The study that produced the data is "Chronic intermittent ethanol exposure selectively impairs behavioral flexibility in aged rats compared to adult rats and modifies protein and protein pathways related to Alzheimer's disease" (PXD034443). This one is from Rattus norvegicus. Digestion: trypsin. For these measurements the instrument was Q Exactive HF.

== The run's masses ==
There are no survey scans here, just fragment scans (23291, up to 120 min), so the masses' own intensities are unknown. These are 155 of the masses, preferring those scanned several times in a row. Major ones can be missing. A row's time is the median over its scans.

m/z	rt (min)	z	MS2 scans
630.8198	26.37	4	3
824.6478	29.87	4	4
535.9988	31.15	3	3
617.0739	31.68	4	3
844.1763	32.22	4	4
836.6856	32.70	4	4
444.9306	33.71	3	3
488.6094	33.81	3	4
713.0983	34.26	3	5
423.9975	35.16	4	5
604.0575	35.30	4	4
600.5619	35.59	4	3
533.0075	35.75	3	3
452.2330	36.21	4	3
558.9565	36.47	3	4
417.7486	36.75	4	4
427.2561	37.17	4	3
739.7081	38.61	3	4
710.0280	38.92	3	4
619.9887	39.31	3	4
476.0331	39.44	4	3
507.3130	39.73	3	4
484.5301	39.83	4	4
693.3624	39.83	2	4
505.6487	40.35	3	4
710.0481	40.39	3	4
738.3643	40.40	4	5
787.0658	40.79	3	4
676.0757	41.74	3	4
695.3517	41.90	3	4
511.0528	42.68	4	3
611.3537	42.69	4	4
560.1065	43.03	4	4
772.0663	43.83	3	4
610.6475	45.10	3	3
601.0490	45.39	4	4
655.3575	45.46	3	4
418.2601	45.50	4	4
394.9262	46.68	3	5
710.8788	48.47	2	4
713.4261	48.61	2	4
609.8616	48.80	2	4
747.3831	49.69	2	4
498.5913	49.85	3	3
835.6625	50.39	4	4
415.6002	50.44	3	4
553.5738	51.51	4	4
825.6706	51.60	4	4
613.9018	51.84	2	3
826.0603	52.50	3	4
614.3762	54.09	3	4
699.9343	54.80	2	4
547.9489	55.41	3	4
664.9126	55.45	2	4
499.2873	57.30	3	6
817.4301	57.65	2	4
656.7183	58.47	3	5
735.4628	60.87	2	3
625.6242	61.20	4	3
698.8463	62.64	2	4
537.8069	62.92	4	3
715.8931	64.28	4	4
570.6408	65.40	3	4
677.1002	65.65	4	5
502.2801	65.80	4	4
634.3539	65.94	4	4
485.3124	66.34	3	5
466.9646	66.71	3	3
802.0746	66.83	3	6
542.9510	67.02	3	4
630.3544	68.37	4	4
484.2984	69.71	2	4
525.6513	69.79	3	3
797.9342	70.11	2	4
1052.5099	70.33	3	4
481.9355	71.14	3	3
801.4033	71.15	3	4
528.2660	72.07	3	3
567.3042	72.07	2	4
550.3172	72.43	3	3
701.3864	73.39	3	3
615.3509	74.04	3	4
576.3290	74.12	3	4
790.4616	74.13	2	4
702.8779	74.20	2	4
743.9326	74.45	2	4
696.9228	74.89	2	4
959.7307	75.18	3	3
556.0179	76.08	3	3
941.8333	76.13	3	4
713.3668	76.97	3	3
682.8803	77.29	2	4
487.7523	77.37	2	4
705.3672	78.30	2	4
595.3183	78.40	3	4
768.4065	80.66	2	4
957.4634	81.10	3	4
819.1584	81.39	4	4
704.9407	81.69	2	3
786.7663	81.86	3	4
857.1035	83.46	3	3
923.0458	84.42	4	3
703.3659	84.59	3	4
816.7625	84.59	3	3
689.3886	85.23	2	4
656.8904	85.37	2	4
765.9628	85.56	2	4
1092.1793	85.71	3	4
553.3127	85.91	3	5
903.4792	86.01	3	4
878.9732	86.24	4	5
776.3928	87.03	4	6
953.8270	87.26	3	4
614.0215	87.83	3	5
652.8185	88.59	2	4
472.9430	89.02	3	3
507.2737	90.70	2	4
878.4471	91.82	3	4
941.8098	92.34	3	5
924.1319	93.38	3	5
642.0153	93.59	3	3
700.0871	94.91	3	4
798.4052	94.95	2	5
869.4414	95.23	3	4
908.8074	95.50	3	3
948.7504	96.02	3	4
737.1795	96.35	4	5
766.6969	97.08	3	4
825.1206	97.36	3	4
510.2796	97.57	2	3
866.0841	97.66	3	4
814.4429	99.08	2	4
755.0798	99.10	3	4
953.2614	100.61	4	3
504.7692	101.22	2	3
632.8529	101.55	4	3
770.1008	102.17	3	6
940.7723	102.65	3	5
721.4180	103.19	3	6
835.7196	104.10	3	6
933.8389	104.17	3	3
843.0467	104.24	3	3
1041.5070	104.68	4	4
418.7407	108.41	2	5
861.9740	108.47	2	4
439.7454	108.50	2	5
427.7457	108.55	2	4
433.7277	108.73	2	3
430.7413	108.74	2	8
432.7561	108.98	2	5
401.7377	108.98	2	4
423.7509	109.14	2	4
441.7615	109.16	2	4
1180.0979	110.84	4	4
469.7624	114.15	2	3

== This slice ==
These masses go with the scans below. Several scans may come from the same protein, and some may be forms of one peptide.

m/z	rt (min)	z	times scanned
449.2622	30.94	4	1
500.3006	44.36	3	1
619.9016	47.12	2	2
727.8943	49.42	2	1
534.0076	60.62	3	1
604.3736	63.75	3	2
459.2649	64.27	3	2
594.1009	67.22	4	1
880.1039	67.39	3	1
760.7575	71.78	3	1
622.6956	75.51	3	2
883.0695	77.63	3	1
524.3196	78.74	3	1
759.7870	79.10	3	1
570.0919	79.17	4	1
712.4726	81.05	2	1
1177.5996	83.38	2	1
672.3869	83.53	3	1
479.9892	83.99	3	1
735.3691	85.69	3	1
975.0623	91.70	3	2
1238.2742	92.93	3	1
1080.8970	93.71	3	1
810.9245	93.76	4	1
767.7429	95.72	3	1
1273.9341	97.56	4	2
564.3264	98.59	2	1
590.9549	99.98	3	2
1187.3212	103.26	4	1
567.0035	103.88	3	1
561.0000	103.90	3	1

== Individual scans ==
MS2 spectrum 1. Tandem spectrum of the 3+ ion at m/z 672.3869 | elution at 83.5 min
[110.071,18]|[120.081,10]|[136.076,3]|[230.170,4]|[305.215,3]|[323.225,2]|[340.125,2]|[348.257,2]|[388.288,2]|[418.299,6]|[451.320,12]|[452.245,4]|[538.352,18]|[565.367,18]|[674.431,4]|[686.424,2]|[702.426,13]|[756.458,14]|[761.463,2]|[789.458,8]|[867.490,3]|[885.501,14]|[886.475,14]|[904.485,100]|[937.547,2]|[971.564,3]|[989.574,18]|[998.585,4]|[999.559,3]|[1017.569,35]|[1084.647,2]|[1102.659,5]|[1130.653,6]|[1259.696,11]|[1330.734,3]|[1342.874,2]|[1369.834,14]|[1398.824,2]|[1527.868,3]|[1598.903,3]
Interpreted peaks:
| m/z | ion |
|---|---|
| 451.32 | y1 |
| 538.35 | y2 |
| 756.46 | y4 |
| 885.50 | y5 |
| 998.59 | y6 |
| 418.30 | b1 |
| 565.37 | b2 |
| 702.43 | b3 |
| 789.46 | b4 |
| 904.49 | b5 |
| 1017.57 | b6 |
| 1130.65 | b7 |
| 1259.70 | b8 |
| 1330.73 | b9 |
| 867.49 | y5-H2O |
| 886.48 | b5-H2O |
| 999.56 | b6-H2O |
| 674.43 | a3 |
| 761.46 | a4 |
| 989.57 | a6 |
| 1102.66 | a7 |
| 340.13 | int. HSD |
| 110.07 | H immonium |
| 120.08 | F immonium |
| 305.22 | tag ion |
Best hit: [+304.2071]-LFHSDLIEAFSK[+304.2071] (0.99)

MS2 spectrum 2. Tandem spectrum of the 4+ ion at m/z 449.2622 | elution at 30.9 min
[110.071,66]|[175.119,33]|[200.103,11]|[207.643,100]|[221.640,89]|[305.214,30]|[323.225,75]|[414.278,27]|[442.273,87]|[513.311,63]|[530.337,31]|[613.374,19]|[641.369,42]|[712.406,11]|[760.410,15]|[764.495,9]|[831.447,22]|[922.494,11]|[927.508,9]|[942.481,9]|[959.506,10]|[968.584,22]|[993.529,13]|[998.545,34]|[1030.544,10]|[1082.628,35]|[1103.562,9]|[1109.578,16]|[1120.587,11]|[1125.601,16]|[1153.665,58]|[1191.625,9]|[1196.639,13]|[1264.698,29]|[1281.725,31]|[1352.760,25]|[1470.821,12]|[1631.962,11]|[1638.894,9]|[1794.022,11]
Interpreted peaks:
| m/z | ion |
|---|---|
| 1082.63 | y6 |
| 1153.67 | y7 |
| 1281.73 | y8 |
| 1352.76 | y9 |
| 442.27 | b1 |
| 221.64 | b1(2+) |
| 513.31 | b2 |
| 641.37 | b3 |
| 712.41 | b4 |
| 1264.70 | y8-NH3 |
| 414.28 | a1 |
| 613.37 | a3 |
| 1794.02 | prec |
| 200.10 | int. AQ |
| 110.07 | H immonium |
| 305.21 | tag ion |
Best hit: [+304.2071]-HAQASYRQPK[+304.2071] (0.90)

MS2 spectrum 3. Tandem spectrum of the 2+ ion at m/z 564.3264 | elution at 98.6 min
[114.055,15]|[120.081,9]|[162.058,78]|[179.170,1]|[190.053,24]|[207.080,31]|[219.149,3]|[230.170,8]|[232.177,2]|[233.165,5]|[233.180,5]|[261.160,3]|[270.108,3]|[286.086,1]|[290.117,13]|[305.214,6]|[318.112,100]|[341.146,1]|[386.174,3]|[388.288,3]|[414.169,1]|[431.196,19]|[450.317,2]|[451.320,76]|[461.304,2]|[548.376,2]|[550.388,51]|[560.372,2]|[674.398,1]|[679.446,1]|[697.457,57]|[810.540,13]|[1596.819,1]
Interpreted peaks:
| m/z | ion |
|---|---|
| 451.32 | y1 |
| 550.39 | y2 |
| 697.46 | y3 |
| 810.54 | y4 |
| 318.11 | b3 |
| 431.20 | b4 |
| 679.45 | y3-H2O |
| 290.12 | a3 |
| 233.17 | int. LF-CO |
| 261.16 | int. LF |
| 120.08 | F immonium |
| 305.21 | tag ion |
Best hit: GMELFVK[+304.2071] (0.95)

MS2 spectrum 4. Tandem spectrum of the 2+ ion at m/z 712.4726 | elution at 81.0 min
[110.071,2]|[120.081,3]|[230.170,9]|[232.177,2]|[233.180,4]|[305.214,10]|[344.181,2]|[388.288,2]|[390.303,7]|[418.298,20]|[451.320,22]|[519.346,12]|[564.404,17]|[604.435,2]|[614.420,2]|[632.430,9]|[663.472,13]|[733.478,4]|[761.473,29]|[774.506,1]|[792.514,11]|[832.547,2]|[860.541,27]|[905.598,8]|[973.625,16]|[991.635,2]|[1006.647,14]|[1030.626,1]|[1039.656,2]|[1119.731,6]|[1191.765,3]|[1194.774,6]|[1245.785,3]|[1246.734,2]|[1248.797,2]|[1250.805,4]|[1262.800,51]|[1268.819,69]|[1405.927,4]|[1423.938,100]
Interpreted peaks:
| m/z | ion |
|---|---|
| 451.32 | y1 |
| 564.40 | y2 |
| 663.47 | y3 |
| 792.51 | y4 |
| 905.60 | y5 |
| 1006.65 | y6 |
| 418.30 | b1 |
| 519.35 | b2 |
| 632.43 | b3 |
| 761.47 | b4 |
| 860.54 | b5 |
| 973.63 | b6 |
| 774.51 | y4-H2O |
| 614.42 | b3-H2O |
| 390.30 | a1 |
| 604.44 | a3 |
| 733.48 | a4 |
| 832.55 | a5 |
| 1423.94 | prec |
| 344.18 | int. TLE |
| 305.21 | tag ion |
Best hit: [+304.2071]-LTLEVLK[+304.2071] (0.99)

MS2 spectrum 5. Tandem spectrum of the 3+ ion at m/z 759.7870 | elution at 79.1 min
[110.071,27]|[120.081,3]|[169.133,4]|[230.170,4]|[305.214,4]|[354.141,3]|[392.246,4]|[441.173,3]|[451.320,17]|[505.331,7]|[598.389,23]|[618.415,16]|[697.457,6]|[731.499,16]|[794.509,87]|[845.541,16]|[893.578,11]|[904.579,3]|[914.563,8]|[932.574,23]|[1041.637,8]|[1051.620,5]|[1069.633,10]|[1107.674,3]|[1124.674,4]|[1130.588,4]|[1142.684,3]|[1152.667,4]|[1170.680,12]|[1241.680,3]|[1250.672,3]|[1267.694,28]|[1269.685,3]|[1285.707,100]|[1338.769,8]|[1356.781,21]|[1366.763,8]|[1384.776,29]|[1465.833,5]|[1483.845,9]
Interpreted peaks:
| m/z | ion |
|---|---|
| 451.32 | y1 |
| 598.39 | y2 |
| 697.46 | y3 |
| 794.51 | y4 |
| 893.58 | y5 |
| 1107.67 | y7 |
| 392.25 | b1 |
| 505.33 | b2 |
| 618.42 | b3 |
| 731.50 | b4 |
| 845.54 | b5 |
| 932.57 | b6 |
| 1069.63 | b7 |
| 1170.68 | b8 |
| 1285.71 | b9 |
| 1384.78 | b10 |
| 1483.85 | b11 |
| 914.56 | b6-H2O |
| 1051.62 | b7-H2O |
| 1152.67 | b8-H2O |
| 1267.69 | b9-H2O |
| 1366.76 | b10-H2O |
| 1465.83 | b11-H2O |
| 904.58 | a6 |
| 1041.64 | a7 |
| 1142.68 | a8 |
| 1356.78 | a10 |
| 354.14 | int. HTD |
| 441.17 | int. SHTD |
| 110.07 | H immonium |
| 120.08 | F immonium |
| 305.21 | tag ion |
Best hit: [+304.2071]-SILLNSHTDVVPVFK[+304.2071] (0.99)

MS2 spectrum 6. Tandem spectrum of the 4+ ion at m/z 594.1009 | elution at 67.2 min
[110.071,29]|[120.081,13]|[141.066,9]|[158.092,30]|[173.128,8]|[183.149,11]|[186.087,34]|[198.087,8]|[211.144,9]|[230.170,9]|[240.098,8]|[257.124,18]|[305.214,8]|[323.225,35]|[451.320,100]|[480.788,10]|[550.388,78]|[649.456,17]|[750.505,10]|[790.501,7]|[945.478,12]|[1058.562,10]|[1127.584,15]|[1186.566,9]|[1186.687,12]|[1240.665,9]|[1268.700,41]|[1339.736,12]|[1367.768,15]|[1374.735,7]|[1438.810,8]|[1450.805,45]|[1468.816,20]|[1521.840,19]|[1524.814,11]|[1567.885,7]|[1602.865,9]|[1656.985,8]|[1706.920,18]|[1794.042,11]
Interpreted peaks:
| m/z | ion |
|---|---|
| 451.32 | y1 |
| 550.39 | y2 |
| 649.46 | y3 |
| 750.51 | y4 |
| 1524.81 | b12 |
| 1706.92 | b14-H2O |
| 110.07 | H immonium |
| 305.21 | tag ion |
Best hit: [+304.2071]-NAAPILHLSGMDVTVVK[+304.2071] (0.90)

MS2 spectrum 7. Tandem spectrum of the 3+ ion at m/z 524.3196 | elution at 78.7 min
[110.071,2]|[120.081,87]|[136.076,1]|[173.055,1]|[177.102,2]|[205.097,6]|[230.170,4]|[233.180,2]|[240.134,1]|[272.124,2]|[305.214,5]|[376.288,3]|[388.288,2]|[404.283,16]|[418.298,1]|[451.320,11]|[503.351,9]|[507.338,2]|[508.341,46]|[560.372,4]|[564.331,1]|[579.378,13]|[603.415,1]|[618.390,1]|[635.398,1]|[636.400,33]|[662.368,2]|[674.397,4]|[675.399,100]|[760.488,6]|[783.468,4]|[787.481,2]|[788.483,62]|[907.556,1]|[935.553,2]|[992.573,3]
Interpreted peaks:
| m/z | ion |
|---|---|
| 451.32 | y1 |
| 508.34 | y2 |
| 579.38 | y3 |
| 636.40 | y4 |
| 783.47 | y5 |
| 404.28 | b1 |
| 503.35 | b2 |
| 560.37 | b3 |
| 675.40 | b4 |
| 788.48 | b5 |
| 935.55 | b6 |
| 992.57 | b7 |
| 618.39 | y4-H2O |
| 376.29 | a1 |
| 760.49 | a5 |
| 907.56 | a6 |
| 173.06 | int. GD |
| 177.10 | int. FG-CO |
| 205.10 | int. FG |
| 272.12 | int. VGD |
| 120.08 | F immonium |
| 305.21 | tag ion |
Best hit: [+304.2071]-VVGDLFGAGK[+304.2071] (0.99)

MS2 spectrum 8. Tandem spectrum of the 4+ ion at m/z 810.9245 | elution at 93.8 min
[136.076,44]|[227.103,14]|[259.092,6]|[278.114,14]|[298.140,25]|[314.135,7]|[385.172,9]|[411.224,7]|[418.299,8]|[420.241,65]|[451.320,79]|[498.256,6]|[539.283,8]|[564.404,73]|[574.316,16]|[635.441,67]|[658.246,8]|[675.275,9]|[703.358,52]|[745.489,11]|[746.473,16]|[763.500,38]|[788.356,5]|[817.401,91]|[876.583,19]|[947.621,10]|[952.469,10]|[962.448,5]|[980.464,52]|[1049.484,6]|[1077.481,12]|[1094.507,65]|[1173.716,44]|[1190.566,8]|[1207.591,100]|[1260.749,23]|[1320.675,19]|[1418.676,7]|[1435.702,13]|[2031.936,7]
Interpreted peaks:
| m/z | ion |
|---|---|
| 451.32 | y1 |
| 564.40 | y2 |
| 635.44 | y3 |
| 763.50 | y4 |
| 876.58 | y5 |
| 947.62 | y6 |
| 1173.72 | y8 |
| 1260.75 | y9 |
| 420.24 | b1 |
| 574.32 | b3 |
| 703.36 | b4 |
| 817.40 | b5 |
| 980.46 | b6 |
| 1094.51 | b7 |
| 1207.59 | b8 |
| 1320.68 | b9 |
| 1435.70 | b10 |
| 745.49 | y4-H2O |
| 746.47 | y4-NH3 |
| 962.45 | b6-H2O |
| 1077.48 | b7-NH3 |
| 1190.57 | b8-NH3 |
| 1418.68 | b10-NH3 |
| 952.47 | a6 |
| 227.10 | int. PE |
| 259.09 | int. EE |
| 278.11 | int. NY |
| 298.14 | int. PEA |
| 314.14 | int. SPE |
| 385.17 | int. SPEA |
| 411.22 | int. PEAL |
| 539.28 | int. PEALQ |
| 675.28 | int. PGENYN |
| 136.08 | Y immonium |
Best hit: [+304.2071]-DPGENYNLLDSTEEVSPEALQALK[+304.2071] (0.99)

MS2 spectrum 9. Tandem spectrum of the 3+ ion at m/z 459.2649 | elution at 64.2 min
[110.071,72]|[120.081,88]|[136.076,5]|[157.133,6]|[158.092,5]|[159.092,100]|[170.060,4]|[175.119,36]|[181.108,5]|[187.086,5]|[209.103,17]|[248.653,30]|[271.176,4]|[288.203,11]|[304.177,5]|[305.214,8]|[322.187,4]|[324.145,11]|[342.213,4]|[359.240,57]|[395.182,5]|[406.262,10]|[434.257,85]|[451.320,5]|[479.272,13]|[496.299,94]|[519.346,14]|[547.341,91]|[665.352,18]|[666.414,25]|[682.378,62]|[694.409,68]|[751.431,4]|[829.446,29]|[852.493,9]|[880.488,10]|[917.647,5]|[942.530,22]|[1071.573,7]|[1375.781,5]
Interpreted peaks:
| m/z | ion |
|---|---|
| 175.12 | y1 |
| 288.20 | y2 |
| 359.24 | y3 |
| 496.30 | y4 |
| 248.65 | y4(2+) |
| 682.38 | y5 |
| 829.45 | y6 |
| 942.53 | y7 |
| 434.26 | b1 |
| 547.34 | b2 |
| 694.41 | b3 |
| 880.49 | b4 |
| 158.09 | y1-NH3 |
| 271.18 | y2-NH3 |
| 342.21 | y3-NH3 |
| 479.27 | y4-NH3 |
| 665.35 | y5-NH3 |
| 406.26 | a1 |
| 519.35 | a2 |
| 666.41 | a3 |
| 852.49 | a4 |
| 1375.78 | prec |
| 181.11 | int. HA-CO |
| 209.10 | int. HA |
| 322.19 | int. HAL |
| 324.15 | int. WH |
| 395.18 | int. WHA |
| 110.07 | H immonium |
| 120.08 | F immonium |
| 159.09 | W immonium |
| 305.21 | tag ion |
Best hit: [+304.2071]-ELFWHALR (0.99)

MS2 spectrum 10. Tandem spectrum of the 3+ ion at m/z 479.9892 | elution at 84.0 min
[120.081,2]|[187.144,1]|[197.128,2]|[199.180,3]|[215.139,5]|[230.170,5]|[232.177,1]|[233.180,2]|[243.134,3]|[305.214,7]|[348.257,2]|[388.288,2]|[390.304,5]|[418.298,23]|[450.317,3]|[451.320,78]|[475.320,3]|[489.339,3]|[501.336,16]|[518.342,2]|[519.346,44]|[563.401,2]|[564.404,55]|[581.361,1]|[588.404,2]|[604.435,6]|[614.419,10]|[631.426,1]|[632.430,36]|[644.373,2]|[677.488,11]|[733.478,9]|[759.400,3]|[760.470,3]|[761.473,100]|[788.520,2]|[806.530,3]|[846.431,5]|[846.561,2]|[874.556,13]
Interpreted peaks:
| m/z | ion |
|---|---|
| 451.32 | y1 |
| 564.40 | y2 |
| 677.49 | y3 |
| 806.53 | y4 |
| 418.30 | b1 |
| 519.35 | b2 |
| 632.43 | b3 |
| 761.47 | b4 |
| 874.56 | b5 |
| 788.52 | y4-H2O |
| 501.34 | b2-H2O |
| 614.42 | b3-H2O |
| 390.30 | a1 |
| 604.44 | a3 |
| 733.48 | a4 |
| 846.56 | a5 |
| 187.14 | int. TI-CO |
| 197.13 | int. TI-H2O |
| 215.14 | int. TI |
| 243.13 | int. IE |
| 305.21 | tag ion |
Best hit: [+304.2071]-ITIEILK[+304.2071] (0.60) / [+304.2071]-ITLELLK[+304.2071] (0.40)
Leucine and isoleucine cannot be told apart here.

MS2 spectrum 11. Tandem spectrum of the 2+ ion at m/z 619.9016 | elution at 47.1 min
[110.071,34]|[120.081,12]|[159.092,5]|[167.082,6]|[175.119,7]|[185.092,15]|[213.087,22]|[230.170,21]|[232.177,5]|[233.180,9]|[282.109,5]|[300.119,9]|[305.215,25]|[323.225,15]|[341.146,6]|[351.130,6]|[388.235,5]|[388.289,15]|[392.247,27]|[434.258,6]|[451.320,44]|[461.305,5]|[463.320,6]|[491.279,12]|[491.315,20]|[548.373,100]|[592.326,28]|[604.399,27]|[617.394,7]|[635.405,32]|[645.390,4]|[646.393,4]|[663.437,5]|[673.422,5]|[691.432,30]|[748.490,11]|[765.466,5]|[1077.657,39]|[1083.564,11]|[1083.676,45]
Interpreted peaks: none made
Best hit: none found

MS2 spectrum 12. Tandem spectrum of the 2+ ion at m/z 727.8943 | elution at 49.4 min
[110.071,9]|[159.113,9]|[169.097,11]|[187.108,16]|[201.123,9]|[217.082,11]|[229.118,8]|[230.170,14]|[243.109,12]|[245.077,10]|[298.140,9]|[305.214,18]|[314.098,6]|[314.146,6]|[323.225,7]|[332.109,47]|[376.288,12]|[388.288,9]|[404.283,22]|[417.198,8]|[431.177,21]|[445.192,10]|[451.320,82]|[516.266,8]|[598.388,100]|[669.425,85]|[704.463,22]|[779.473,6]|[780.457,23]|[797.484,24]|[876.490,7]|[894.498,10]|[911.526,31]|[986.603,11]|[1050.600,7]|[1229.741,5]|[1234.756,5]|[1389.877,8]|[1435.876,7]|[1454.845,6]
Interpreted peaks:
| m/z | ion |
|---|---|
| 451.32 | y1 |
| 598.39 | y2 |
| 669.43 | y3 |
| 797.48 | y4 |
| 911.53 | y5 |
| 187.11 | b2 |
| 431.18 | b4 |
| 779.47 | y4-H2O |
| 780.46 | y4-NH3 |
| 894.50 | y5-NH3 |
| 169.10 | b2-H2O |
| 298.14 | b3-H2O |
| 159.11 | a2 |
| 201.12 | int. DL-CO |
| 217.08 | int. SE |
| 229.12 | int. DL |
| 243.11 | int. NQ |
| 245.08 | int. ED |
| 314.10 | int. SED-H2O |
| 314.15 | int. NQA |
| 332.11 | int. SED |
| 445.19 | int. SEDL |
| 305.21 | tag ion |
Best hit: VSEDLNQAFK[+304.2071] (0.99)

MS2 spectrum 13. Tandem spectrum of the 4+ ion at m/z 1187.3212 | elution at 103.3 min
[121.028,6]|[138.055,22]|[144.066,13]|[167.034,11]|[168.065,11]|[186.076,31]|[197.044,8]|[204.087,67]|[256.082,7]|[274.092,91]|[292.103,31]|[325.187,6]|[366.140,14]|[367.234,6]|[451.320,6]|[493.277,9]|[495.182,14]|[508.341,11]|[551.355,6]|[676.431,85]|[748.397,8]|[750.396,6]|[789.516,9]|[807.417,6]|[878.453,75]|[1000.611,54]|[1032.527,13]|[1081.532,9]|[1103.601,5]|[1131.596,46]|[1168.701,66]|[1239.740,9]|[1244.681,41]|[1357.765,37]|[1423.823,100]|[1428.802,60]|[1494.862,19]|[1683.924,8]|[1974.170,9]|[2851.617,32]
Interpreted peaks:
| m/z | ion |
|---|---|
| 451.32 | y1 |
| 508.34 | y2 |
| 676.43 | y4 |
| 789.52 | y5 |
| 1000.61 | y7 |
| 1168.70 | y9 |
| 1239.74 | y10 |
| 1423.82 | y12 |
| 1494.86 | y13 |
| 1974.17 | y18 |
| 750.40 | b5 |
| 807.42 | b6 |
| 878.45 | b7 |
| 1032.53 | b9 |
| 1131.60 | b10 |
| 1244.68 | b11 |
| 1357.77 | b12 |
| 1428.80 | b13 |
| 1683.92 | b16 |
| 1103.60 | a10 |
| 138.06 | HexNAc fragment |
| 144.07 | HexNAc fragment |
| 168.07 | HexNAc-2H2O |
| 186.08 | HexNAc-H2O |
| 204.09 | HexNAc |
| 274.09 | NeuAc-H2O |
| 292.10 | NeuAc |
| 366.14 | HexHexNAc |
| 2851.62 | Y0 |
| 325.19 | int. PNL |
| 367.23 | int. PGVL |
| 493.28 | int. PAPNL |
| 551.36 | int. PGVLLA |
Best hit: [+304.2071]-TDGATGAPGVLLAPSAPAPNLPAGK[+304.2071] plus O-linked sugar of composition HexNAc2Hex2NeuAc4 (+1894.646 Da), site not determined (0.90)

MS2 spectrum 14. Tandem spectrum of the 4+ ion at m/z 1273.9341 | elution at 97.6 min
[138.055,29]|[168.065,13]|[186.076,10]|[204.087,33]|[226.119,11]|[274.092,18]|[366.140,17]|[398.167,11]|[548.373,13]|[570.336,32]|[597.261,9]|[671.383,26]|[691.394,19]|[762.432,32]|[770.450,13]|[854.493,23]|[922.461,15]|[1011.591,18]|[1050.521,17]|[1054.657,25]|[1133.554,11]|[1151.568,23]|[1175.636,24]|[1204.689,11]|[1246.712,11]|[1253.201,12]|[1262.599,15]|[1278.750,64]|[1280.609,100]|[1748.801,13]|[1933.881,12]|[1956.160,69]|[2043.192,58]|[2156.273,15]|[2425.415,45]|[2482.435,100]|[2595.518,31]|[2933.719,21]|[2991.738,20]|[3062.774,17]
Interpreted peaks: none made
Best hit: unidentified

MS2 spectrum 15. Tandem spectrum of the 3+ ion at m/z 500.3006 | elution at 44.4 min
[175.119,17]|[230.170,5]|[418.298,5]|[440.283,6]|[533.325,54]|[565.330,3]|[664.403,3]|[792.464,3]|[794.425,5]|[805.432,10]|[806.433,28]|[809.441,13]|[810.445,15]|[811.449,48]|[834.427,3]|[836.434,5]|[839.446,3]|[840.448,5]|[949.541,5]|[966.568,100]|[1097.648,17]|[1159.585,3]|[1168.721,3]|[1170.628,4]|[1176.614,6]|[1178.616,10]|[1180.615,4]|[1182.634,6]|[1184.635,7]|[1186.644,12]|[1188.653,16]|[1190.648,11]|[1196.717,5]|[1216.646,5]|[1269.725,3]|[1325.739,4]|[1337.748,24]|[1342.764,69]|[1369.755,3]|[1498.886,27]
Interpreted peaks: none made
Best hit: unknown

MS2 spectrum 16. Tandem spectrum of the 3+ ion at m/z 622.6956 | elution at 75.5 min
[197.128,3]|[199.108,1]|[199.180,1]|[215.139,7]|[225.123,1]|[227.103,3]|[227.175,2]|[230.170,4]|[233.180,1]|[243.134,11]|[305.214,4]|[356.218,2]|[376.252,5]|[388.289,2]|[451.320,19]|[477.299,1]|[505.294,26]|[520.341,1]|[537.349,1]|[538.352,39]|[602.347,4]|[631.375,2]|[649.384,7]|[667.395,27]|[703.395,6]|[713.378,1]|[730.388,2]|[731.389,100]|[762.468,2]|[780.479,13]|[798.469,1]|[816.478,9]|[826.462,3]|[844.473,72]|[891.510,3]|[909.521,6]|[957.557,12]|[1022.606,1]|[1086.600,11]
Interpreted peaks:
| m/z | ion |
|---|---|
| 451.32 | y1 |
| 538.35 | y2 |
| 667.40 | y3 |
| 780.48 | y4 |
| 909.52 | y5 |
| 1022.61 | y6 |
| 376.25 | b1 |
| 505.29 | b2 |
| 602.35 | b3 |
| 731.39 | b4 |
| 844.47 | b5 |
| 957.56 | b6 |
| 1086.60 | b7 |
| 520.34 | y2-H2O |
| 649.38 | y3-H2O |
| 762.47 | y4-H2O |
| 891.51 | y5-H2O |
| 713.38 | b4-H2O |
| 826.46 | b5-H2O |
| 477.30 | a2 |
| 703.40 | a4 |
| 816.48 | a5 |
| 199.11 | int. EP-CO |
| 199.18 | int. IL-CO |
| 215.14 | int. EI-CO |
| 225.12 | int. EI-H2O |
| 227.10 | int. EP |
| 227.18 | int. IL |
| 243.13 | int. EI |
| 356.22 | int. EIL |
| 305.21 | tag ion |
Best hit: [+304.2071]-AEPEILELESK[+304.2071] (0.99)

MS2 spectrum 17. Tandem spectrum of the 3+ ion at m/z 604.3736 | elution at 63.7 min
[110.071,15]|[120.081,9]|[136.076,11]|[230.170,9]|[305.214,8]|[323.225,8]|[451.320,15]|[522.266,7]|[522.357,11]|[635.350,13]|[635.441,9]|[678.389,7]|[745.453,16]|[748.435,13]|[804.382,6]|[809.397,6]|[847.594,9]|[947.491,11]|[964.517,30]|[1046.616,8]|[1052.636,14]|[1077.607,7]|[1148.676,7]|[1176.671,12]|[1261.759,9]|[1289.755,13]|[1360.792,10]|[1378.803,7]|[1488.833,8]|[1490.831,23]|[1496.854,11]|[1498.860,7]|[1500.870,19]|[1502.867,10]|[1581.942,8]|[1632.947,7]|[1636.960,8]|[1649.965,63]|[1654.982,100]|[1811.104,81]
Interpreted peaks:
| m/z | ion |
|---|---|
| 451.32 | y1 |
| 522.36 | y2 |
| 635.44 | y3 |
| 847.59 | y5 |
| 964.52 | b6 |
| 1077.61 | b7 |
| 1176.67 | b8 |
| 1289.76 | b9 |
| 1360.79 | b10 |
| 678.39 | b3-NH3 |
| 947.49 | b6-NH3 |
| 1148.68 | a8 |
| 1261.76 | a9 |
| 1811.10 | prec |
| 120.08 | F immonium |
| 305.21 | tag ion |
Best hit: [+304.2071]-SFRPGDIVLAK[+304.2071] (0.99)

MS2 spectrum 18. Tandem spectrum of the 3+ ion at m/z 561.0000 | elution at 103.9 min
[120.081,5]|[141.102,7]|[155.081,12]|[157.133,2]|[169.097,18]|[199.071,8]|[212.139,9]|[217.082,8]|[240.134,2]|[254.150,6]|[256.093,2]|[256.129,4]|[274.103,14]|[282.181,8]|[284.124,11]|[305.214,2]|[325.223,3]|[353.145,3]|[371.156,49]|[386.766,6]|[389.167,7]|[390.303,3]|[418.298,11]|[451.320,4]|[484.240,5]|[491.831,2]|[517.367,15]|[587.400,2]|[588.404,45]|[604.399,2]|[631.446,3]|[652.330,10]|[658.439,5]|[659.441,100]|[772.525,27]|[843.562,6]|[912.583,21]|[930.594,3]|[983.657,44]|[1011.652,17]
Interpreted peaks:
| m/z | ion |
|---|---|
| 217.08 | y2 |
| 274.10 | y3 |
| 371.16 | y4 |
| 484.24 | y5 |
| 652.33 | y7 |
| 418.30 | b1 |
| 517.37 | b2 |
| 588.40 | b3 |
| 659.44 | b4 |
| 772.53 | b5 |
| 843.56 | b6 |
| 930.59 | b7 |
| 199.07 | y2-H2O |
| 256.09 | y3-H2O |
| 353.15 | y4-H2O |
| 912.58 | b7-H2O |
| 1011.65 | b8-H2O |
| 390.30 | a1 |
| 631.45 | a4 |
| 141.10 | int. PA-CO |
| 155.08 | int. PG |
| 169.10 | int. PA |
| 282.18 | int. PAL |
| 284.12 | int. PGE |
| 305.21 | tag ion |
Best hit: [+304.2071]-LVAALASVPALPGES[-18.0106] (0.55) / [+304.2071]-LVAALASVPALPGE[-18.0106]S (0.35)
Too few site-determining ions to place the modification firmly.

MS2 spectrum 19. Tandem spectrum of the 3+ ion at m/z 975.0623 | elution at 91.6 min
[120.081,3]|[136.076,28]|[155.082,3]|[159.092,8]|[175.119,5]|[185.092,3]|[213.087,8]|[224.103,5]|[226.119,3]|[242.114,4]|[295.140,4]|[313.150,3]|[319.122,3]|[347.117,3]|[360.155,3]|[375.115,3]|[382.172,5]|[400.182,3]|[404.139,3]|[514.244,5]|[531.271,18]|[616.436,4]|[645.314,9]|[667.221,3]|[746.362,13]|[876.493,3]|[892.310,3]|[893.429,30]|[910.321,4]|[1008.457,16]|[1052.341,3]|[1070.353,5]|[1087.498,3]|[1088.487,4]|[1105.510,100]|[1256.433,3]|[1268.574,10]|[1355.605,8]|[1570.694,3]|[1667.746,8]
Interpreted peaks:
| m/z | ion |
|---|---|
| 175.12 | y1 |
| 531.27 | y4 |
| 645.31 | y5 |
| 746.36 | y6 |
| 893.43 | y7 |
| 1008.46 | y8 |
| 1105.51 | y9 |
| 1268.57 | y10 |
| 1355.61 | y11 |
| 1570.69 | y14 |
| 1667.75 | y15 |
| 375.12 | b4 |
| 667.22 | b6 |
| 910.32 | b8 |
| 1070.35 | b9 |
| 1256.43 | b10 |
| 514.24 | y4-NH3 |
| 1087.50 | y9-H2O |
| 1088.49 | y9-NH3 |
| 892.31 | b8-H2O |
| 1052.34 | b9-H2O |
| 347.12 | a4 |
| 155.08 | int. PG |
| 185.09 | int. PD-CO |
| 213.09 | int. PD |
| 224.10 | int. PGS-H2O |
| 226.12 | int. PQ |
| 242.11 | int. PGS |
| 295.14 | int. TNP-H2O |
| 313.15 | int. TNP |
| 360.16 | int. PDF |
| 400.18 | int. PGSAS |
| 404.14 | int. GWC[+57.0215] |
| 120.08 | F immonium |
| 136.08 | Y immonium |
| 159.09 | W immonium |
Best hit: DGSDYEGWC[+57.0215]WPGSASYPDFTNPQMR (0.99)

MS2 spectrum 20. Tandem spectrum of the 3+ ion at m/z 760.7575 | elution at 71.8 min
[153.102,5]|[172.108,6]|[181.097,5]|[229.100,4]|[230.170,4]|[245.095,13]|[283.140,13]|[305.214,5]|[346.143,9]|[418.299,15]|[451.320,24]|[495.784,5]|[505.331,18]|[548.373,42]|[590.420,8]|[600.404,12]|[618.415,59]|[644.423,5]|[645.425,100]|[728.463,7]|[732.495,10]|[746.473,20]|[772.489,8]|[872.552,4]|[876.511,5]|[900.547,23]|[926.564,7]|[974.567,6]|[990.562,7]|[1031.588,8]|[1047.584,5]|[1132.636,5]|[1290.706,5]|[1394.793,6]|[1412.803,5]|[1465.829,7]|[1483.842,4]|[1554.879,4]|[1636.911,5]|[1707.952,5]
Interpreted peaks:
| m/z | ion |
|---|---|
| 451.32 | y1 |
| 548.37 | y2 |
| 645.43 | y3 |
| 746.47 | y4 |
| 990.56 | y6 |
| 495.78 | y6(2+) |
| 418.30 | b1 |
| 505.33 | b2 |
| 618.42 | b3 |
| 772.49 | b5 |
| 900.55 | b6 |
| 1031.59 | b7 |
| 1132.64 | b8 |
| 1290.71 | b10 |
| 728.46 | y4-H2O |
| 926.56 | y6-CH4SO |
| 600.40 | b3-H2O |
| 590.42 | a3 |
| 872.55 | a6 |
| 245.10 | int. PM[+15.9949] |
| 283.14 | int. PGQ |
| 346.14 | int. TPM[+15.9949] |
| 305.21 | tag ion |
Best hit: [+304.2071]-ISLPGQMTGTPM[+15.9949]TPPK[+304.2071] (0.98)

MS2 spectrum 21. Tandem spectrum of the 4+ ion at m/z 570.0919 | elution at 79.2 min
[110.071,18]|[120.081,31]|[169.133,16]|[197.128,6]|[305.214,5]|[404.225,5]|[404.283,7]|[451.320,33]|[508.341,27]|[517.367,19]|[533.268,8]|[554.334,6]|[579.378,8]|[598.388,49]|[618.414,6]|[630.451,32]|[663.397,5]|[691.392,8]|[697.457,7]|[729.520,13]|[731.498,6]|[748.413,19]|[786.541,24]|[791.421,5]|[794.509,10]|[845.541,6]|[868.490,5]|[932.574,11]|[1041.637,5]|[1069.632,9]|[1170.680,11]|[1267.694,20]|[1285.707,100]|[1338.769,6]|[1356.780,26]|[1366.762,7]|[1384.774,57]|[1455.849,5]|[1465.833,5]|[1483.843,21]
The same neutral mass as scan 5, at another charge and at about the same time. The peaks in common include scan 5's b8, b9, b10, b11, y1, y2, y3 and y4.
Interpreted peaks:
| m/z | ion |
|---|---|
| 451.32 | y1 |
| 598.39 | y2 |
| 697.46 | y3 |
| 794.51 | y4 |
| 554.33 | y7(2+) |
| 618.41 | b3 |
| 731.50 | b4 |
| 845.54 | b5 |
| 932.57 | b6 |
| 1069.63 | b7 |
| 1170.68 | b8 |
| 1285.71 | b9 |
| 1384.77 | b10 |
| 1483.84 | b11 |
| 1267.69 | b9-H2O |
| 1366.76 | b10-H2O |
| 1465.83 | b11-H2O |
| 1041.64 | a7 |
| 1356.78 | a10 |
| 1455.85 | a11 |
| 169.13 | int. VP-CO |
| 197.13 | int. VP |
| 110.07 | H immonium |
| 120.08 | F immonium |
| 305.21 | tag ion |
Best hit: [+304.2071]-SILLNSHTDVVPVFK[+304.2071] (0.99)

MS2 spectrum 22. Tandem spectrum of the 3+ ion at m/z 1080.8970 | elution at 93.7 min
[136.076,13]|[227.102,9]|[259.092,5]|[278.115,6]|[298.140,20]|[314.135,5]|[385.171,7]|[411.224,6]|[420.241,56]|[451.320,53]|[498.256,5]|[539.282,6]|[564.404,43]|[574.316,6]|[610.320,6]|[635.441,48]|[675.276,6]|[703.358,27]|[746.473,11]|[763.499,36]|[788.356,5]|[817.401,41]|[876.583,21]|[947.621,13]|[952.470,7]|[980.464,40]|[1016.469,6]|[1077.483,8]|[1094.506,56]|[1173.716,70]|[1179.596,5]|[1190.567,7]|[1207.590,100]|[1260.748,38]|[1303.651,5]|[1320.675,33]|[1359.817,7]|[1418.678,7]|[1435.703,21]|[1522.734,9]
Same neutral mass as scan 8, in a different charge state and at about the same time. Recurring here: that scan's y1, y2, y3, y4, y5, y6, y8 and y9.
Interpreted peaks:
| m/z | ion |
|---|---|
| 451.32 | y1 |
| 564.40 | y2 |
| 635.44 | y3 |
| 763.50 | y4 |
| 876.58 | y5 |
| 947.62 | y6 |
| 1173.72 | y8 |
| 1260.75 | y9 |
| 1359.82 | y10 |
| 420.24 | b1 |
| 574.32 | b3 |
| 703.36 | b4 |
| 817.40 | b5 |
| 980.46 | b6 |
| 1094.51 | b7 |
| 1207.59 | b8 |
| 1320.68 | b9 |
| 1435.70 | b10 |
| 1522.73 | b11 |
| 746.47 | y4-NH3 |
| 1077.48 | b7-NH3 |
| 1190.57 | b8-NH3 |
| 1303.65 | b9-NH3 |
| 1418.68 | b10-NH3 |
| 952.47 | a6 |
| 1179.60 | a8 |
| 227.10 | int. PE |
| 259.09 | int. EE |
| 278.12 | int. NY |
| 298.14 | int. PEA |
| 314.14 | int. SPE |
| 385.17 | int. SPEA |
| 411.22 | int. PEAL |
| 539.28 | int. PEALQ |
| 610.32 | int. PEALQA |
| 675.28 | int. PGENYN |
| 136.08 | Y immonium |
Best hit: [+304.2071]-DPGENYNLLDSTEEVSPEALQALK[+304.2071] (0.99)

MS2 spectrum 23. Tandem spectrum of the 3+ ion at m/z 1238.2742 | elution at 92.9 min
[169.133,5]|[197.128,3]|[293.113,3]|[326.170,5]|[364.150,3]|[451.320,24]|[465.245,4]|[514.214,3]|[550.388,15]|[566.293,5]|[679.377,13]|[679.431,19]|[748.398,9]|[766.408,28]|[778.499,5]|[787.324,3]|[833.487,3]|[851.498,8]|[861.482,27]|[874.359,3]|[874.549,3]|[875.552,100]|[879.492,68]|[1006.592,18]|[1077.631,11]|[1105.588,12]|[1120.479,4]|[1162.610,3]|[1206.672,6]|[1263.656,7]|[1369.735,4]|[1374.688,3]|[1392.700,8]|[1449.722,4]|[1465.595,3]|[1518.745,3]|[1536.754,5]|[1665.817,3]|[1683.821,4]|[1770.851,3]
Interpreted peaks:
| m/z | ion |
|---|---|
| 451.32 | y1 |
| 550.39 | y2 |
| 679.43 | y3 |
| 778.50 | y4 |
| 875.55 | y5 |
| 1006.59 | y6 |
| 1077.63 | y7 |
| 1206.67 | y8 |
| 1369.74 | y9 |
| 465.25 | b1 |
| 566.29 | b2 |
| 679.38 | b3 |
| 766.41 | b4 |
| 879.49 | b5 |
| 1105.59 | b7 |
| 1162.61 | b8 |
| 1263.66 | b9 |
| 1392.70 | b10 |
| 1449.72 | b11 |
| 1536.75 | b12 |
| 1683.82 | b13 |
| 1770.85 | b14 |
| 748.40 | b4-H2O |
| 861.48 | b5-H2O |
| 1374.69 | b10-H2O |
| 1518.75 | b12-H2O |
| 1665.82 | b13-H2O |
| 851.50 | a5 |
| 169.13 | int. PV-CO |
| 197.13 | int. PV |
| 293.11 | int. EY |
| 326.17 | int. PVE |
| 364.15 | int. YEA |
| 514.21 | int. PEGTE |
Best hit: [+304.2071]-C[+57.0215]TLSLPEGTEGSFSIDSEEYEAMPVEVK[+304.2071] (0.99)

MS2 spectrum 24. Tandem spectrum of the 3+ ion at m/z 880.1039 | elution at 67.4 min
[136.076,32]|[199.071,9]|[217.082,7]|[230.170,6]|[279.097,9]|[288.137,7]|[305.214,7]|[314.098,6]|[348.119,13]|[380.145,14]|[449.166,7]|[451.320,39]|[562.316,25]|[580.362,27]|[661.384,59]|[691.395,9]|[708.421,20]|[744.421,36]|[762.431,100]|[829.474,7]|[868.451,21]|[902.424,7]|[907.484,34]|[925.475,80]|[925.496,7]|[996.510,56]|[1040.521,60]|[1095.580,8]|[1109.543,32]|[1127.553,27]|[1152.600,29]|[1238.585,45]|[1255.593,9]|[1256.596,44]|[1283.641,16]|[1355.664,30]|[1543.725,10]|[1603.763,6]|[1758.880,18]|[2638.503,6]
Interpreted peaks:
| m/z | ion |
|---|---|
| 451.32 | y1 |
| 580.36 | y2 |
| 708.42 | y3 |
| 868.45 | y4 |
| 925.48 | y5 |
| 996.51 | y6 |
| 1095.58 | y7 |
| 1152.60 | y8 |
| 1283.64 | y9 |
| 562.32 | b3 |
| 661.38 | b4 |
| 762.43 | b5 |
| 925.50 | b6 |
| 1040.52 | b7 |
| 1127.55 | b8 |
| 1256.60 | b9 |
| 1355.66 | b10 |
| 1543.73 | b12 |
| 691.40 | y3-NH3 |
| 744.42 | b5-H2O |
| 907.48 | b6-H2O |
| 1109.54 | b8-H2O |
| 1238.59 | b9-H2O |
| 199.07 | int. SE-H2O |
| 217.08 | int. SE |
| 279.10 | int. YD |
| 288.14 | int. VMG |
| 380.15 | int. TYD |
| 136.08 | Y immonium |
| 305.21 | tag ion |
Best hit: [+304.2071]-AADVTYDSEVMGVAGC[+57.0215]QEK[+304.2071] (0.99)

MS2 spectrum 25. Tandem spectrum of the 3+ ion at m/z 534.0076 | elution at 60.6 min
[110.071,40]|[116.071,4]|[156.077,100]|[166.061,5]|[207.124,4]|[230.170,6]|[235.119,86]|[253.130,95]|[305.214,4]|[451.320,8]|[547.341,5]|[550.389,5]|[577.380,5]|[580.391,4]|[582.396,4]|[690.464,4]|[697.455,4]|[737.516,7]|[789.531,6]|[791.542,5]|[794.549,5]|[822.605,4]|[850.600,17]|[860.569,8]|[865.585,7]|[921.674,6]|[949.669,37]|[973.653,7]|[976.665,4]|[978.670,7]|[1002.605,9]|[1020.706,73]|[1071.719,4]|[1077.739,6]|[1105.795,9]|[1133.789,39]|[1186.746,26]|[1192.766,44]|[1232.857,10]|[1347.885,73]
Interpreted peaks:
| m/z | ion |
|---|---|
| 156.08 | y1 |
| 253.13 | y2 |
| 737.52 | b1 |
| 850.60 | b2 |
| 949.67 | b3 |
| 1020.71 | b4 |
| 1133.79 | b5 |
| 1232.86 | b6 |
| 1347.89 | b7 |
| 235.12 | y2-H2O |
| 822.61 | a2 |
| 921.67 | a3 |
| 1105.80 | a5 |
| 110.07 | H immonium |
| 305.21 | tag ion |
Best hit: [+304.2071]-K[+304.2071]LVAIVDPH (0.99)

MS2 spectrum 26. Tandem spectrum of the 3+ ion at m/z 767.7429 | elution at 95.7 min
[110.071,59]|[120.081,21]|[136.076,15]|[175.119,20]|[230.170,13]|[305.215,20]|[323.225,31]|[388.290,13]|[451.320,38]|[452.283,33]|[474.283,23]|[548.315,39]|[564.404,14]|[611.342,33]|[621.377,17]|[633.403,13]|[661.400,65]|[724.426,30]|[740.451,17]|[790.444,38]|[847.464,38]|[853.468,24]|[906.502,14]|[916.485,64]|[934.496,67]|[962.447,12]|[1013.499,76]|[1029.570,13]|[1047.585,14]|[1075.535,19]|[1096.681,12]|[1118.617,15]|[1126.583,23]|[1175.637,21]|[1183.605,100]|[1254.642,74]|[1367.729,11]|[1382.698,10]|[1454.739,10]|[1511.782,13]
Interpreted peaks:
| m/z | ion |
|---|---|
| 175.12 | y1 |
| 474.28 | y3 |
| 611.34 | y4 |
| 724.43 | y5 |
| 853.47 | y6 |
| 1013.50 | y7 |
| 1126.58 | y8 |
| 1183.61 | y9 |
| 1254.64 | y10 |
| 1367.73 | y11 |
| 1511.78 | y13 |
| 548.32 | b2 |
| 661.40 | b3 |
| 790.44 | b4 |
| 847.46 | b5 |
| 934.50 | b6 |
| 1047.59 | b7 |
| 1118.62 | b8 |
| 1175.64 | b9 |
| 916.49 | b6-H2O |
| 1029.57 | b7-H2O |
| 633.40 | a3 |
| 906.50 | a6 |
| 110.07 | H immonium |
| 305.22 | tag ion |
Best hit: [+304.2071]-GWLEGSLAGLC[+57.0215]ELHWLR (0.99)

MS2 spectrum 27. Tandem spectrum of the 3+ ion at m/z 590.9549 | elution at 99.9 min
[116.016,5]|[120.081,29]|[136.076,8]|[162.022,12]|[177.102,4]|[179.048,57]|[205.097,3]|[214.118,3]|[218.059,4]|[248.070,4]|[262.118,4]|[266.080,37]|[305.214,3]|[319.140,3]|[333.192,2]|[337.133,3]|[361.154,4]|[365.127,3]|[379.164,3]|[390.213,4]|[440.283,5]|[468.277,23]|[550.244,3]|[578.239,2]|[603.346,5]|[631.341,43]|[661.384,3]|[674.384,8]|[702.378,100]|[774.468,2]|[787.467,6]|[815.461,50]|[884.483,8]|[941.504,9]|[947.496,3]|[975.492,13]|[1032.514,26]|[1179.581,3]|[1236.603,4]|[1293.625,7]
Interpreted peaks: none made
Best hit: unassigned

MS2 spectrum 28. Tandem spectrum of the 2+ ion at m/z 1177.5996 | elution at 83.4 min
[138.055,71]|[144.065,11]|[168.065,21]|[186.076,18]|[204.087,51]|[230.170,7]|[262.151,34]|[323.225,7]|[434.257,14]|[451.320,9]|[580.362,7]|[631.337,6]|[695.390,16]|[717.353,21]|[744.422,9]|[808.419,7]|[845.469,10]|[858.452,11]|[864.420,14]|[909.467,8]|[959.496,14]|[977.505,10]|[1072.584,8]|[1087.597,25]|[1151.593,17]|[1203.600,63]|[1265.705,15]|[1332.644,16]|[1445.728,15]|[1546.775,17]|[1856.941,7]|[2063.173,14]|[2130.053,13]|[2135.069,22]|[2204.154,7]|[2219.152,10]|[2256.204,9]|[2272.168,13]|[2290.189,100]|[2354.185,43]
Interpreted peaks:
| m/z | ion |
|---|---|
| 262.15 | y2 |
| 717.35 | y7 |
| 864.42 | y8 |
| 977.51 | y9 |
| 1203.60 | y11 |
| 1332.64 | y12 |
| 1445.73 | y13 |
| 1546.78 | y14 |
| 434.26 | b1 |
| 808.42 | b4 |
| 909.47 | b5 |
| 1151.59 | b7 |
| 959.50 | y9-H2O |
| 1856.94 | y17-CH4SO |
| 631.34 | b3-CH4SO |
| 744.42 | b4-CH4SO |
| 845.47 | b5-CH4SO |
| 1087.60 | b7-CH4SO |
| 2354.19 | prec |
Best hit: [+304.2071]-EM[+15.9949]NLTLEPEIFPAATDSR (0.99)

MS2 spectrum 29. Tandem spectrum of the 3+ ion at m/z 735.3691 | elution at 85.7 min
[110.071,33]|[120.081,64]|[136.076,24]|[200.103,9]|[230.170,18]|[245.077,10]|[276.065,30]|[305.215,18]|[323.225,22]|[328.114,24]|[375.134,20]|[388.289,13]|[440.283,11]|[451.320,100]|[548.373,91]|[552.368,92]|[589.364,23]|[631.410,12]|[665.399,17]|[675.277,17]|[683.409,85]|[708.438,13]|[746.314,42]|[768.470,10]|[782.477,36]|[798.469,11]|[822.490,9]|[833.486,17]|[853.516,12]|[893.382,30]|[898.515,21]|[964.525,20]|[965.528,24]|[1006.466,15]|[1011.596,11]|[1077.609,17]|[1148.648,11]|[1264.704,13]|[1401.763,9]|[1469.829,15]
Interpreted peaks:
| m/z | ion |
|---|---|
| 451.32 | y1 |
| 552.37 | y2 |
| 683.41 | y3 |
| 782.48 | y4 |
| 853.52 | y5 |
| 276.07 | b2 |
| 375.13 | b3 |
| 675.28 | b6 |
| 746.31 | b7 |
| 893.38 | b8 |
| 1006.47 | b9 |
| 665.40 | y3-H2O |
| 200.10 | int. AQ |
| 245.08 | int. DE |
| 120.08 | F immonium |
| 305.22 | tag ion |
Best hit: C[+57.0215]DVTAQAFLDETAVMTK[+304.2071] (0.99)

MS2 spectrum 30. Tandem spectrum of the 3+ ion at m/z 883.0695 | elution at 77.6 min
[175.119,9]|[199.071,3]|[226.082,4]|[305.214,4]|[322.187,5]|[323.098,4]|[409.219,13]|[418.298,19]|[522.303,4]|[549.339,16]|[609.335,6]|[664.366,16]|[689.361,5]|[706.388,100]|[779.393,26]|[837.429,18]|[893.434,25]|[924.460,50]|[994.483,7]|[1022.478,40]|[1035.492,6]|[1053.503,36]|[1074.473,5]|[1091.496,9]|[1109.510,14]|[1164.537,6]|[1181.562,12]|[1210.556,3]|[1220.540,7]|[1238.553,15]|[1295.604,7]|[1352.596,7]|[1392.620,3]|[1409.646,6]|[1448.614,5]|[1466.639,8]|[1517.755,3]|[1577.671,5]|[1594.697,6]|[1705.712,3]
Interpreted peaks:
| m/z | ion |
|---|---|
| 175.12 | y1 |
| 322.19 | y2 |
| 409.22 | y3 |
| 522.30 | y4 |
| 609.34 | y5 |
| 706.39 | y6 |
| 837.43 | y7 |
| 924.46 | y8 |
| 1053.50 | y9 |
| 1181.56 | y10 |
| 1295.60 | y11 |
| 1409.65 | y12 |
| 418.30 | b1 |
| 549.34 | b2 |
| 664.37 | b3 |
| 779.39 | b4 |
| 893.43 | b5 |
| 1022.48 | b6 |
| 1109.51 | b7 |
| 1238.55 | b8 |
| 1352.60 | b9 |
| 1466.64 | b10 |
| 1594.70 | b11 |
| 689.36 | y6-NH3 |
| 1035.49 | y9-H2O |
| 1164.54 | y10-NH3 |
| 1392.62 | y12-NH3 |
| 1091.50 | b7-H2O |
| 1220.54 | b8-H2O |
| 1577.67 | b11-NH3 |
| 994.48 | a6 |
| 1210.56 | a8 |
| 305.21 | tag ion |
Best hit: [+304.2071]-LMDDNESENNQESMPSLSFR (0.99)

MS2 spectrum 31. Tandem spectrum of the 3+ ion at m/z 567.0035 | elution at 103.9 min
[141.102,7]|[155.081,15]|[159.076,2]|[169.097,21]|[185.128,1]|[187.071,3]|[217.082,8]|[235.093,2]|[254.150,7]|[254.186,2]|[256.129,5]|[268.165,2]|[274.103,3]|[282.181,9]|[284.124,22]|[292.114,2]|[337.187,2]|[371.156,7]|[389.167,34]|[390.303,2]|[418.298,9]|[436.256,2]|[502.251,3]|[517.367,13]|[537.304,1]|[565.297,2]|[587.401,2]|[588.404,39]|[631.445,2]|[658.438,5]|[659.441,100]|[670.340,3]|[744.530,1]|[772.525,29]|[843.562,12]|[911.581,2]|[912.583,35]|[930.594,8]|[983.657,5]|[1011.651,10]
Interpreted peaks:
| m/z | ion |
|---|---|
| 235.09 | y2 |
| 292.11 | y3 |
| 389.17 | y4 |
| 502.25 | y5 |
| 670.34 | y7 |
| 418.30 | b1 |
| 517.37 | b2 |
| 588.40 | b3 |
| 659.44 | b4 |
| 772.53 | b5 |
| 843.56 | b6 |
| 930.59 | b7 |
| 217.08 | y2-H2O |
| 274.10 | y3-H2O |
| 371.16 | y4-H2O |
| 912.58 | b7-H2O |
| 1011.65 | b8-H2O |
| 390.30 | a1 |
| 631.45 | a4 |
| 744.53 | a5 |
| 141.10 | int. PA-CO |
| 155.08 | int. PG |
| 159.08 | int. AS |
| 169.10 | int. PA |
| 185.13 | int. AL |
| 187.07 | int. GE |
| 268.17 | int. VPA |
| 282.18 | int. PAL |
| 284.12 | int. PGE |
| 436.26 | int. PALPG |
| 565.30 | int. PALPGE |
Best hit: [+304.2071]-LVAALASVPALPGES (0.99)

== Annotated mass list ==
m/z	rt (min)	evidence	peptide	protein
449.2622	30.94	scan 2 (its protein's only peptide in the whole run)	[+304.2071]-HAQASYRQPK[+304.2071]	Ttn (rests on one peptide)
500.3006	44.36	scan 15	unassigned	-
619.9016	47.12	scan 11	unassigned	-
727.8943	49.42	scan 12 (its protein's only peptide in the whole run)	VSEDLNQAFK[+304.2071]	Cul5 (rests on one peptide)
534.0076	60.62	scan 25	[+304.2071]-K[+304.2071]LVAIVDPH	Ganab
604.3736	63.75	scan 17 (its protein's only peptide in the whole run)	[+304.2071]-SFRPGDIVLAK[+304.2071]	Exosc1 (rests on one peptide)
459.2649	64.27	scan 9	[+304.2071]-ELFWHALR	Vcpip1
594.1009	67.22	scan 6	[+304.2071]-NAAPILHLSGMDVTVVK[+304.2071]	Agk
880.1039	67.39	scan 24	[+304.2071]-AADVTYDSEVMGVAGC[+57.0215]QEK[+304.2071]	Akap12
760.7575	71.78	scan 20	[+304.2071]-ISLPGQMTGTPM[+15.9949]TPPK[+304.2071]	Gorasp2
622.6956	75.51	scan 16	[+304.2071]-AEPEILELESK[+304.2071]	Akap12
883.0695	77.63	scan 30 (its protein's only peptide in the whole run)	[+304.2071]-LMDDNESENNQESMPSLSFR	Kcnd3 (rests on one peptide)
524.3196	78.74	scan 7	[+304.2071]-VVGDLFGAGK[+304.2071]	Mtr
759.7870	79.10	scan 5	[+304.2071]-SILLNSHTDVVPVFK[+304.2071]	Acy1a (or a close relative)
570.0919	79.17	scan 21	[+304.2071]-SILLNSHTDVVPVFK[+304.2071]	Acy1a (or a close relative)
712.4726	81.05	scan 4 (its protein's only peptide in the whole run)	[+304.2071]-LTLEVLK[+304.2071]	Hal (rests on one peptide)
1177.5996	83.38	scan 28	[+304.2071]-EM[+15.9949]NLTLEPEIFPAATDSR	Acy1a
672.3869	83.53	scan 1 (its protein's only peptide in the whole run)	[+304.2071]-LFHSDLIEAFSK[+304.2071]	Fa2h (rests on one peptide)
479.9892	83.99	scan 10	[+304.2071]-ITIEILK[+304.2071] (I or L uncertain)	Vcpip1
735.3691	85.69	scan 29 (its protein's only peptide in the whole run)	C[+57.0215]DVTAQAFLDETAVMTK[+304.2071]	Matk (rests on one peptide)
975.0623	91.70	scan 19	DGSDYEGWC[+57.0215]WPGSASYPDFTNPQMR	Ganab
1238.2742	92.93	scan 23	[+304.2071]-C[+57.0215]TLSLPEGTEGSFSIDSEEYEAMPVEVK[+304.2071]	Agk
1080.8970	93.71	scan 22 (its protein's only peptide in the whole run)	[+304.2071]-DPGENYNLLDSTEEVSPEALQALK[+304.2071]	Arsa (rests on one peptide)
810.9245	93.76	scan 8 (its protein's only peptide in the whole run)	[+304.2071]-DPGENYNLLDSTEEVSPEALQALK[+304.2071]	Arsa (rests on one peptide)
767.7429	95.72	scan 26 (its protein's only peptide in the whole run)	[+304.2071]-GWLEGSLAGLC[+57.0215]ELHWLR	Dact3 (rests on one peptide)
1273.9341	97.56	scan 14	unassigned	-
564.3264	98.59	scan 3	GMELFVK[+304.2071]	Acy1a
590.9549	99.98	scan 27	unassigned	-
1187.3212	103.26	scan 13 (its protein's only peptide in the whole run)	[+304.2071]-TDGATGAPGVLLAPSAPAPNLPAGK[+304.2071] with O-linked sugar of composition HexNAc2Hex2NeuAc4 (+1894.646 Da) (unlocalised)	Nrxn2 (rests on one peptide)
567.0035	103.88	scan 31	[+304.2071]-LVAALASVPALPGES	Acy1a (or a close relative)
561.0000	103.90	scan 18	[+304.2071]-LVAALASVPALPGES[-18.0106] (site uncertain)	Acy1a (or a close relative)

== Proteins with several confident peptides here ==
- Scans 3, 5, 18, 21, 28 and 31: 4 peptides of Aminoacylase-1A (Acy1a, Q6AYS7). These scans cover residues 74-88, 154-160, 333-350 and 394-408 of its 408 residues. 2 of the peptides could also come from a close relative.
- Scans 6 and 23: 2 peptides of Acylglycerol kinase, mitochondrial (Agk, D3Z9L0). These scans cover residues 152-168 and 439-466 of its 490 residues.
- Scans 9 and 10: 2 peptides of Deubiquitinating protein VCPIP1 (Vcpip1, Q8CF97). These scans cover residues 231-238 and 845-851 of its 1221 residues.
- Scans 16 and 24: 2 peptides of A-kinase anchor protein 12 (Akap12, Q5QD51). These scans cover residues 1262-1280 and 1492-1502 of its 1687 residues.
- Scans 19 and 25: 2 peptides of Glucosidase II alpha subunit (Ganab, D3ZAN3). These scans cover residues 484-492 and 516-540 of its 966 residues.